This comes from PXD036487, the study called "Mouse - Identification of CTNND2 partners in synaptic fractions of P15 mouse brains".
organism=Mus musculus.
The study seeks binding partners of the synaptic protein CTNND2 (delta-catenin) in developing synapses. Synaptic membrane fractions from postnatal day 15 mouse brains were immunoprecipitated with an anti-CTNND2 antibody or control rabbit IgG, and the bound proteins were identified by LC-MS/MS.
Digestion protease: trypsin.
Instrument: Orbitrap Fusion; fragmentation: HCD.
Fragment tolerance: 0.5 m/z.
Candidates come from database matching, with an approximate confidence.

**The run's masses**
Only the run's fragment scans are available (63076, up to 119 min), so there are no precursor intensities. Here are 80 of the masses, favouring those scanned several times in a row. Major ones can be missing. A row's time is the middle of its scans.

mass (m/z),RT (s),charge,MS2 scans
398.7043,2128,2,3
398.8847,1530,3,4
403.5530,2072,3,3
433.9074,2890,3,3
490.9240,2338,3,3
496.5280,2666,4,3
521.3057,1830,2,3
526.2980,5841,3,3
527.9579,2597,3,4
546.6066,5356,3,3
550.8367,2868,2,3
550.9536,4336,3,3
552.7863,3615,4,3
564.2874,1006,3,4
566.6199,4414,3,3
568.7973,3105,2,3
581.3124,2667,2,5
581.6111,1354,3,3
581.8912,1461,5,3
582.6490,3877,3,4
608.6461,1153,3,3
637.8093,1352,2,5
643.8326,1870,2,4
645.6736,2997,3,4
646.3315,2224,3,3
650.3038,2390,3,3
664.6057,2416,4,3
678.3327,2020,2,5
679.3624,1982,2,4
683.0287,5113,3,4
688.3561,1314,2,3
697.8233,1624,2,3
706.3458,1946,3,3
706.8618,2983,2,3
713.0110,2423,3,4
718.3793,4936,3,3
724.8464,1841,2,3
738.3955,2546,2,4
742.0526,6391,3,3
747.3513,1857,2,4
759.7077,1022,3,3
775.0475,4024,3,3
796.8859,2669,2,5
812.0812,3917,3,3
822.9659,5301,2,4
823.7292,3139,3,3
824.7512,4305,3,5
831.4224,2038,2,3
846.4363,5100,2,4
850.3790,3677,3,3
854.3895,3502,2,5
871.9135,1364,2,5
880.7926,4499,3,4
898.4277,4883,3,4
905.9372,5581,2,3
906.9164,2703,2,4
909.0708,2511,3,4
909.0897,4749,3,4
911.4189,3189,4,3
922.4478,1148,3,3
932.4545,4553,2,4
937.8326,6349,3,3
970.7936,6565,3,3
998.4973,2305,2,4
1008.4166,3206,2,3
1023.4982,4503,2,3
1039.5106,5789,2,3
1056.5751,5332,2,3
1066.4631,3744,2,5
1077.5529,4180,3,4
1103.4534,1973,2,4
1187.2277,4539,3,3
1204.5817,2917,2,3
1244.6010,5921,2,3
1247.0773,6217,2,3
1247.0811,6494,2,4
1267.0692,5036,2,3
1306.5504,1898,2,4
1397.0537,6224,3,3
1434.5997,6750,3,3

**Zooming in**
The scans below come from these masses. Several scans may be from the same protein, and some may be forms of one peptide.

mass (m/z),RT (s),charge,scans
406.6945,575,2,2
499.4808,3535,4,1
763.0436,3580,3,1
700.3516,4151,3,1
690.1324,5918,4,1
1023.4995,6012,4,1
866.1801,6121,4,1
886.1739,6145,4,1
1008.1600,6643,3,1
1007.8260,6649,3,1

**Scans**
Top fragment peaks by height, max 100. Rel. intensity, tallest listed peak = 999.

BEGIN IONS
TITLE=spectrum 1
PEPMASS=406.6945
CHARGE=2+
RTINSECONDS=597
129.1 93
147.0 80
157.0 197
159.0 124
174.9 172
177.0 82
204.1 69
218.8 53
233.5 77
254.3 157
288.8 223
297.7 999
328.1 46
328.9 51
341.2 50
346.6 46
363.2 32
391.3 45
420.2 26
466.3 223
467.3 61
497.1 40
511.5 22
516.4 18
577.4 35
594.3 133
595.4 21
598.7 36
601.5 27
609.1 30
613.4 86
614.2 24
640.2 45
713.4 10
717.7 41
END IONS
Sequence: CDPRHGK
Match confidence: firm, 99%
Source protein: Tubulin alpha-1A chain (Tuba1a, P68369) (or a close relative)
Interpreted peaks: y1 (147.0) | y2 (204.1) | y3 (341.2) | y5 (594.3) | y5 2+ (297.7) | b2 (218.8) | b5 (609.1) | y1-H2O (129.1) | y5 isotope (595.4)

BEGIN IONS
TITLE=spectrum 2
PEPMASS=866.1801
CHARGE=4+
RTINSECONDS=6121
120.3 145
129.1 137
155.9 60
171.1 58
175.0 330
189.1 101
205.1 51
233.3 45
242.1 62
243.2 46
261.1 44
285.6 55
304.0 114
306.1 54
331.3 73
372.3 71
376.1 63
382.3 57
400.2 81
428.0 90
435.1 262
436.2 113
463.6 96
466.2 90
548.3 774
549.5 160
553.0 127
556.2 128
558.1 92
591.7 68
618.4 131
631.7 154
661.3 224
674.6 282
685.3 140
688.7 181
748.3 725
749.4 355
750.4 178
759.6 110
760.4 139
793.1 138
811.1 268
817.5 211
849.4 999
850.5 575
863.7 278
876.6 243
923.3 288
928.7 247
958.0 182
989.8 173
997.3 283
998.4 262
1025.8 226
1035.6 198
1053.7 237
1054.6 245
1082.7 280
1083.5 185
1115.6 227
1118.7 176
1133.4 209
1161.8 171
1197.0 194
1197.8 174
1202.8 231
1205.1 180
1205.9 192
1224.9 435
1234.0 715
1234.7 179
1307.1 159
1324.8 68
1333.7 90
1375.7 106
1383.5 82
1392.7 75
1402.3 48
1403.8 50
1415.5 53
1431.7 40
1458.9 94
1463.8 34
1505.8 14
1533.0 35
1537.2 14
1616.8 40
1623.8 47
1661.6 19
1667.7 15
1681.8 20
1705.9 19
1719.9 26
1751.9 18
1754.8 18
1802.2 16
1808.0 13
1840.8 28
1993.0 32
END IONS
Sequence: KLADQCTGLQGFLVFHSFGGGTGSGFTSLLMER
Match confidence: firm, 99%
Source protein: Tubulin alpha-1A chain (Tuba1a, P68369) (or a close relative)
Interpreted peaks: y1 (175.0) | y2 (304.0) | y3 (435.1) | y4 (548.3) | y5 (661.3) | y5 2+ (331.3) | y6 (748.3) | y7 (849.4) | y16 (1616.8) | y18 (1840.8) | y23 2+ (1202.8) | y27 2+ (1402.3) | b2 (242.1) | b4 (428.0) | b5 (556.2) | b7 (760.4) | b8 (817.5) | b11 (1115.6) | b11 2+ (558.1) | b12 2+ (631.7) | b13 (1375.7) | b13 2+ (688.7) | b17 2+ (923.3) | b18 (1993.0) | b18 2+ (997.3) | b19 2+ (1025.8) | b21 2+ (1082.7) | b22 2+ (1133.4) | b23 2+ (1161.8) | b24 2+ (1205.1) | b25 2+ (1234.0) | b26 2+ (1307.1) | b25-H2O 2+ (1224.9) | a4 or b8-H2O 2+ (400.2) | y9 or b31 3+ (1053.7) | y4 isotope (549.5) | y6 isotope (749.4) | y7 isotope (850.5)

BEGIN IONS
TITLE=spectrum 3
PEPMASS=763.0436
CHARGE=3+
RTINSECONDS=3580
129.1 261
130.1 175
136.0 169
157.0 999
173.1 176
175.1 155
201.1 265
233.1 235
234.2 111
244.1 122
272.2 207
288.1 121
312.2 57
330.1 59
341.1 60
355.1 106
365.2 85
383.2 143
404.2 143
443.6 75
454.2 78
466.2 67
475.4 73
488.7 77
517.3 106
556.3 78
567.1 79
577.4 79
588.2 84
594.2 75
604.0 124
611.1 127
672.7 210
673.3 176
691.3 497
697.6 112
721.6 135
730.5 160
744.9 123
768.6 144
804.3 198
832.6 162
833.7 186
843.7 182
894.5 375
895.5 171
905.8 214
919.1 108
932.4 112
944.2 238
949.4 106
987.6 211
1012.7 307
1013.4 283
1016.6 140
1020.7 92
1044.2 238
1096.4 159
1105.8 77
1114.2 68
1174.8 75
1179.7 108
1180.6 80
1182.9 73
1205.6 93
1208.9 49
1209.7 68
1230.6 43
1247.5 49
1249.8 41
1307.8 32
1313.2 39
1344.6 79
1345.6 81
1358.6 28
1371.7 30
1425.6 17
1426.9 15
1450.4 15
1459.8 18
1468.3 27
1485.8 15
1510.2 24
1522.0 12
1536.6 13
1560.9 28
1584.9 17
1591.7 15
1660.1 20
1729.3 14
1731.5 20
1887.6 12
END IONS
Sequence: ESPSVLNTDPDAEKPRFASNL
Match confidence: firm, 99%
Source protein: Potassium/sodium hyperpolarization-activated cyclic nucleotide-gated channel 1 (Hcn1, O88704)
Interpreted peaks: y4 (404.2) | y7 (804.3) | y8 (932.4) | y10 2+ (567.1) | y11 (1247.5) | y12 (1344.6) | y12 2+ (672.7) | y13 (1459.8) | y13 2+ (730.5) | y14 (1560.9) | y16 2+ (894.5) | y17 2+ (944.2) | y18 2+ (987.6) | y19 3+ (691.3) | b4 2+ (201.1) | y11-NH3 (1230.6) | b4-H2O (383.2) | b19-H2O 2+ (1012.7) | y12 isotope (1345.6)

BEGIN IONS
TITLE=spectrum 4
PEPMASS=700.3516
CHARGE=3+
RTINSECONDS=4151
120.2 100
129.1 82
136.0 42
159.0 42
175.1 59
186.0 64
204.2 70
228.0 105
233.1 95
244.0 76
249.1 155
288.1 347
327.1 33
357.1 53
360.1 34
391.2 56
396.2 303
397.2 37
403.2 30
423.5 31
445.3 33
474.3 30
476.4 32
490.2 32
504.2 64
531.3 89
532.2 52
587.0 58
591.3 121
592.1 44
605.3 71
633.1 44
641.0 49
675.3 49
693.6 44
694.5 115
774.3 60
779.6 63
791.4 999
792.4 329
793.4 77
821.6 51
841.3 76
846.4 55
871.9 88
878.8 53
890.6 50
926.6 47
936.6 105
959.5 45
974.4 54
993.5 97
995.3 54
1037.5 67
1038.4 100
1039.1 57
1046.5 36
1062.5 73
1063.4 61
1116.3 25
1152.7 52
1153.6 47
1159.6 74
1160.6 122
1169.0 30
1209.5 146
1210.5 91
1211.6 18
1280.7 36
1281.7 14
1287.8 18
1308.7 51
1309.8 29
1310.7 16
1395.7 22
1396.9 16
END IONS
Sequence: INETFVDKDFVPYQDIR
Match confidence: firm, 99%
Source protein: Peptidyl-prolyl cis-trans isomerase-like 4 (Ppil4, Q9CXG3)
Interpreted peaks: y1 (175.1) | y2 (288.1) | y3 (403.2) | y4 (531.3) | y6 (791.4) | y6 2+ (396.2) | y7 (890.6) | y8 (1037.5) | y9 (1152.7) | y10 (1280.7) | y10 2+ (641.0) | y11 (1395.7) | y13 2+ (821.6) | y14 2+ (871.9) | y15 2+ (936.6) | y16 2+ (993.5) | b2 (228.0) | b3 (357.1) | b8 2+ (474.3) | b9 (1062.5) | b10 (1209.5) | b11 (1308.7) | y6-NH3 (774.3) | imm(F) (120.2) | imm(Y) (136.0) | y6 isotope (792.4) | b9 isotope (1063.4) | y9 isotope (1153.6) | b10 isotope (1210.5) | y10 isotope (1281.7) | b11 isotope (1309.8)

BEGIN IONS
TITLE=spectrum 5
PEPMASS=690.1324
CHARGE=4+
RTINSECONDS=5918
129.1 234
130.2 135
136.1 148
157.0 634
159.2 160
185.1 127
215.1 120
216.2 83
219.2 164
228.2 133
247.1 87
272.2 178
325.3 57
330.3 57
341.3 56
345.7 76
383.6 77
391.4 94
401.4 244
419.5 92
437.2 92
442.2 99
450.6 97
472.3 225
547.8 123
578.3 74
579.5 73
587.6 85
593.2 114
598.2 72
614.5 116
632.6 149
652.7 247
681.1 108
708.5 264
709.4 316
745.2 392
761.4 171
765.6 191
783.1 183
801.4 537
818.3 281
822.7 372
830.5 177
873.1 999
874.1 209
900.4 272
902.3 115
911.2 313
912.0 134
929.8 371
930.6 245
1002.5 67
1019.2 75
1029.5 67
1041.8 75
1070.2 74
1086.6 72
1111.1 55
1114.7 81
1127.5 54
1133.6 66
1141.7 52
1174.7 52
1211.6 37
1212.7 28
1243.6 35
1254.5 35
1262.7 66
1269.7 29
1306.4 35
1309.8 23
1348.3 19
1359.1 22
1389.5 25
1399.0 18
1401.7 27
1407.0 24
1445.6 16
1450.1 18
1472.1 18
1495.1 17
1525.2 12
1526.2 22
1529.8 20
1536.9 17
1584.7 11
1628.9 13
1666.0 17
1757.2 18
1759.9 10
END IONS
Sequence: TAHSFEQVLTDITEAIKLETGVVKK
Match confidence: good, 90%
Source protein: Neuronal migration protein doublecortin (Dcx, O88809)
Interpreted peaks: y8 2+ (437.2) | y13 2+ (708.5) | y16 2+ (873.1) | y17 2+ (929.8) | b7 (801.4) | b7 2+ (401.4) | b8 (900.4) | b8 2+ (450.6) | b24 2+ (1306.4) | y1-H2O (129.1) | b11-H2O (1211.6) | a10 (1086.6) | y15 2+ or b15 2+ (822.7)

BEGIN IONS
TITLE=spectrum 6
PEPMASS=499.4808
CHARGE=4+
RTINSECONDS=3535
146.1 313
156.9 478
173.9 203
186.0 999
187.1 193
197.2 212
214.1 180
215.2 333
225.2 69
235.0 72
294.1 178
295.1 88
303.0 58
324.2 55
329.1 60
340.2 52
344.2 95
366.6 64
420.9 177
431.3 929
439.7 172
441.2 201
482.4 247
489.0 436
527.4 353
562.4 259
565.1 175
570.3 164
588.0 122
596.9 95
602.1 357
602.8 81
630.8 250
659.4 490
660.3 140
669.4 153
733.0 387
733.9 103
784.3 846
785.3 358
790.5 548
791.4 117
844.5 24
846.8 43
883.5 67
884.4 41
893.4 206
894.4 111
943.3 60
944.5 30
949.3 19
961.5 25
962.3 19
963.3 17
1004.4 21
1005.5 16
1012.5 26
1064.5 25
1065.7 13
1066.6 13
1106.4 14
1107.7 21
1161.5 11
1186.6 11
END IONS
Sequence: [Acetyl]-MELDFGHFDERDKASR
Match confidence: firm, 99%
Source protein: Neuronal migration protein doublecortin (Dcx, O88809)
Interpreted peaks: y6 2+ (366.6) | y7 2+ (431.3) | y8 2+ (489.0) | y9 2+ (562.4) | y10 2+ (630.8) | y10 3+ (420.9) | y11 2+ (659.4) | y12 2+ (733.0) | y13 2+ (790.5) | y13 3+ (527.4) | y14 2+ (846.8) | y14 3+ (565.1) | b1 (173.9) | b2 (303.0) | a1 (146.1)

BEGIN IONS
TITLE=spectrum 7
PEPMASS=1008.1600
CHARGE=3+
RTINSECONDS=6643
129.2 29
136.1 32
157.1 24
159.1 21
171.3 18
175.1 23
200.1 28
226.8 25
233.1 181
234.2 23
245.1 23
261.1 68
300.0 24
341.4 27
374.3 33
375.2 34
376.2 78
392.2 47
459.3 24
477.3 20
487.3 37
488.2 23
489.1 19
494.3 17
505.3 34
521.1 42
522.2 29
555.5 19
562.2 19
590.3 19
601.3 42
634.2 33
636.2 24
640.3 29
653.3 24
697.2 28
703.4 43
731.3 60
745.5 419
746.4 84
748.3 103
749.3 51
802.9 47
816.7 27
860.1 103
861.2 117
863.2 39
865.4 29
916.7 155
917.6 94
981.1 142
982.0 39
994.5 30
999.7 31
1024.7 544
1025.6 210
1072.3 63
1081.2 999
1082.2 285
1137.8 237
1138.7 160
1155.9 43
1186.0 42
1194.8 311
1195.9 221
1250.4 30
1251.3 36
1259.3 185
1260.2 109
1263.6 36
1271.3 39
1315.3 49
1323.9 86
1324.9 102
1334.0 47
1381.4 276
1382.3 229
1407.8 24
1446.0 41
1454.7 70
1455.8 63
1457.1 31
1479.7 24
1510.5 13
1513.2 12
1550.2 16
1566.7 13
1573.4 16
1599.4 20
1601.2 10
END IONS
Sequence: IFDEENILSELNDPLREEIVNFNCR via the M+1 peak
Match confidence: firm, 99%
Source protein: Potassium/sodium hyperpolarization-activated cyclic nucleotide-gated channel 1 (Hcn1, O88704)
Interpreted peaks: y1 (175.1) | y3 (392.2) | y5 (653.3) | y7 (865.4) | y8 (994.5) | y10 2+ (640.3) | y12 2+ (745.5) | y13 2+ (802.9) | y14 2+ (860.1) | y15 2+ (916.7) | y16 2+ (981.1) | y17 2+ (1024.7) | y18 2+ (1081.2) | y19 2+ (1137.8) | y20 2+ (1194.8) | y21 2+ (1259.3) | y22 2+ (1323.9) | y23 2+ (1381.4) | y24 2+ (1454.7) | b3 (376.2) | b4 (505.3) | b5 (634.2) | b6 (748.3) | b7 (861.2) | y1-H2O (157.1) | y4-H2O (521.1) | y5-NH3 (636.2) | b4-H2O (487.3) | b6-NH3 (731.3) | a2 (233.1) | b6 isotope (749.3)

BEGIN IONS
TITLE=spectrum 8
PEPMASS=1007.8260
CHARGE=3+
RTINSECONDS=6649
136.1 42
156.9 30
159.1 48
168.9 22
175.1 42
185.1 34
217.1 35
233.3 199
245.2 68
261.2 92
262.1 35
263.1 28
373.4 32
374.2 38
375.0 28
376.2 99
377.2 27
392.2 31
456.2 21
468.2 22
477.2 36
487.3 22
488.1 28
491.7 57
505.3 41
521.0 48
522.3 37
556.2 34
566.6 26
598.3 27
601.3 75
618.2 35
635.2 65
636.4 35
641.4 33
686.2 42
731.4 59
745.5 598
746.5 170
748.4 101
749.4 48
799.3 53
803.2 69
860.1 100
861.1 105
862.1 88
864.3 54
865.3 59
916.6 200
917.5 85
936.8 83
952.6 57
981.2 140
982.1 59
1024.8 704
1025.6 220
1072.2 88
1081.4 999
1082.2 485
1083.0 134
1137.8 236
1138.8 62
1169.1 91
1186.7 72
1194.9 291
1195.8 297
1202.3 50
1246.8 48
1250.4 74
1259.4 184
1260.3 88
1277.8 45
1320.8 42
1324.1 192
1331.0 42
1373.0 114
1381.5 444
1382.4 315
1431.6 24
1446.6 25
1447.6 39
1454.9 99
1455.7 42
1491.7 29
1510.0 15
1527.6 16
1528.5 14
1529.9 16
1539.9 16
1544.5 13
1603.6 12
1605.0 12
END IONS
Sequence: IFDEENILSELNDPLREEIVNFNCR
Match confidence: firm, 99%
Source protein: Potassium/sodium hyperpolarization-activated cyclic nucleotide-gated channel 1 (Hcn1, O88704)
Interpreted peaks: y1 (175.1) | y3 (392.2) | y12 2+ (745.5) | y13 (1605.0) | y13 2+ (803.2) | y14 2+ (860.1) | y15 2+ (916.6) | y16 2+ (981.2) | y17 2+ (1024.8) | y18 2+ (1081.4) | y19 2+ (1137.8) | y20 2+ (1194.9) | y21 2+ (1259.4) | y22 2+ (1324.1) | y23 2+ (1381.5) | y24 2+ (1454.9) | b2 (261.2) | b3 (376.2) | b4 (505.3) | b6 (748.4) | b23 2+ (1373.0) | y3-H2O (374.2) | y5-H2O (635.2) | y18-H2O 2+ (1072.2) | b4-H2O (487.3) | b6-NH3 (731.4) | a2 (233.3) | b3 isotope (377.2) | b6 isotope (749.4)

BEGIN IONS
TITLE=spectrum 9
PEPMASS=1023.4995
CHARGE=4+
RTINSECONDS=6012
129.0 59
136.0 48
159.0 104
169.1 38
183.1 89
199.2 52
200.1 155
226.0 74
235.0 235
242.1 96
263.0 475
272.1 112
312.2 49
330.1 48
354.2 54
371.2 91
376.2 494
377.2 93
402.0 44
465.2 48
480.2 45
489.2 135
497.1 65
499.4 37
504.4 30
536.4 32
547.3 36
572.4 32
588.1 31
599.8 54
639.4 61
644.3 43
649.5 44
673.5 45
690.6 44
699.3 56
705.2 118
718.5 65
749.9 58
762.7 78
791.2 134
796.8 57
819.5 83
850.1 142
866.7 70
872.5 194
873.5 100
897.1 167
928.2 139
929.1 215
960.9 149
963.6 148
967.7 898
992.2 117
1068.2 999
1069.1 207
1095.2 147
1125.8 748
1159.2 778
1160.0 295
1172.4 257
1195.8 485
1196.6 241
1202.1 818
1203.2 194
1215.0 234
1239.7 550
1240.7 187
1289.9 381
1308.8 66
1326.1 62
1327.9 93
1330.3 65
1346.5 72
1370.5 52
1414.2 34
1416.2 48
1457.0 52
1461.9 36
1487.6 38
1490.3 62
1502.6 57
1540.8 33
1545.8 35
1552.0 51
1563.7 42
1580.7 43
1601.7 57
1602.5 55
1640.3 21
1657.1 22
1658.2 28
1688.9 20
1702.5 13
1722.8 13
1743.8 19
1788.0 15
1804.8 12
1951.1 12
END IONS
Sequence: DFIIQTGDPTGTGRGGESIFGQLYGDQASFFEAEKVPR
Match confidence: firm, 99%
Source protein: Peptidyl-prolyl cis-trans isomerase-like 4 (Ppil4, Q9CXG3)
Interpreted peaks: y2 (272.1) | y3 (371.2) | y4 (499.4) | y6 (699.3) | y12 2+ (705.2) | y14 (1580.7) | y15 (1743.8) | y16 2+ (929.1) | y19 2+ (1095.2) | y28 2+ (1502.6) | y30 3+ (1068.2) | y33 3+ (1159.2) | y34 3+ (1202.1) | y35 3+ (1239.7) | y37 3+ (1326.1) | b2 (263.0) | b3 (376.2) | b4 (489.2) | b6 (718.5) | y3-NH3 (354.2) | y14-NH3 (1563.7) | y26-H2O 2+ (1414.2) | a2 (235.0) | y14 2+ or y21-H2O 3+ (791.2) | imm(Y) (136.0) | b3 isotope (377.2)

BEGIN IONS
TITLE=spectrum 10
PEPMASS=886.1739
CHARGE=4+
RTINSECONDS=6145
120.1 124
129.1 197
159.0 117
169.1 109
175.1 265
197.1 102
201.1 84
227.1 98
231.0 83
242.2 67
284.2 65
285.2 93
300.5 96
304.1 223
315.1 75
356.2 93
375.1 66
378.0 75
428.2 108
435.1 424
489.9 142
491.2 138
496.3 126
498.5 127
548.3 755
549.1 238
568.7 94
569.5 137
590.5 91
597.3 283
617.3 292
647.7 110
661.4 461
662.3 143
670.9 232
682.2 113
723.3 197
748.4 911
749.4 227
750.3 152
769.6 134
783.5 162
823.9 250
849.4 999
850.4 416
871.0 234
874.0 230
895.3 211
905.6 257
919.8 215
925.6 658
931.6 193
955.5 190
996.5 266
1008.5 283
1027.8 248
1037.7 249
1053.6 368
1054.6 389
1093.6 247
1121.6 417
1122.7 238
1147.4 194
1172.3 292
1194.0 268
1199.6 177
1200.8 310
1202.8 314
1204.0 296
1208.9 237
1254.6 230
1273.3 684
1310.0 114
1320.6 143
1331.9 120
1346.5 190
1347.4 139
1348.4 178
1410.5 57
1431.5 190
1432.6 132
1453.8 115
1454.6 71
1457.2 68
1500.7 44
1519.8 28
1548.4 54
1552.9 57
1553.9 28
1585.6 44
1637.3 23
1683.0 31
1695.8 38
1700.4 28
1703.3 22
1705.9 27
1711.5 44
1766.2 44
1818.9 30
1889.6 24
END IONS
Against scan 2, this peptide measures about 79.98 Da heavier. Recurring here: scan 2's y1, y2, y3, y4, y5, y6, y7 and y23 2+.
Sequence: KLADQCT[Phospho]GLQGFLVFHSFGGGTGSGFTSLLMER
Match confidence: good, 85%
Source protein: Tubulin alpha-1A chain (Tuba1a, P68369) (or a close relative)
Interpreted peaks: y1 (175.1) | y2 (304.1) | y3 (435.1) | y4 (548.3) | y5 (661.4) | y6 (748.4) | y7 (849.4) | y8 (996.5) | y9 (1053.6) | y23 2+ (1202.8) | b2 (242.2) | b4 (428.2) | b25 2+ (1273.3) | b16-H3PO4 2+ (871.0) | a3 (285.2) | imm(F) (120.1) | y4 isotope (549.1) | y5 isotope (662.3) | y6 isotope (749.4) | y7 isotope (850.4)

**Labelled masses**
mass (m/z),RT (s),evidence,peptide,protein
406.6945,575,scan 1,CDPRHGK,Tuba1a (or a close relative)
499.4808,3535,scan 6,[Acetyl]-MELDFGHFDERDKASR,Dcx
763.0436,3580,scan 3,ESPSVLNTDPDAEKPRFASNL,Hcn1
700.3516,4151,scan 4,INETFVDKDFVPYQDIR,Ppil4
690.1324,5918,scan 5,TAHSFEQVLTDITEAIKLETGVVKK,Dcx
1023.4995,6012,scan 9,DFIIQTGDPTGTGRGGESIFGQLYGDQASFFEAEKVPR,Ppil4
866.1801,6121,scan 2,KLADQCTGLQGFLVFHSFGGGTGSGFTSLLMER,Tuba1a (or a close relative)
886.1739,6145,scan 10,KLADQCT[Phospho]GLQGFLVFHSFGGGTGSGFTSLLMER,Tuba1a (or a close relative)
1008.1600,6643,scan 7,IFDEENILSELNDPLREEIVNFNCR via the M+1 peak,Hcn1
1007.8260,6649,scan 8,IFDEENILSELNDPLREEIVNFNCR,Hcn1

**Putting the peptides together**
- Scans 1, 2 and 10: 2 peptides of Tubulin alpha-1A chain (Tuba1a, P68369). These scans cover residues 124-156 and 305-311 of its 451 residues. Each could also come from a close relative.
- Scans 3, 7 and 8: 2 peptides of Potassium/sodium hyperpolarization-activated cyclic nucleotide-gated channel 1 (Hcn1, O88704). These scans cover residues 432-456 and 890-910 of its 910 residues.
- Scans 4 and 9: 2 peptides of Peptidyl-prolyl cis-trans isomerase-like 4 (Ppil4, Q9CXG3). These scans cover residues 48-85 and 139-155 of its 492 residues.
- Scans 5 and 6: 2 peptides of Neuronal migration protein doublecortin (Dcx, O88809). These scans cover residues 1-16 and 203-227 of its 366 residues.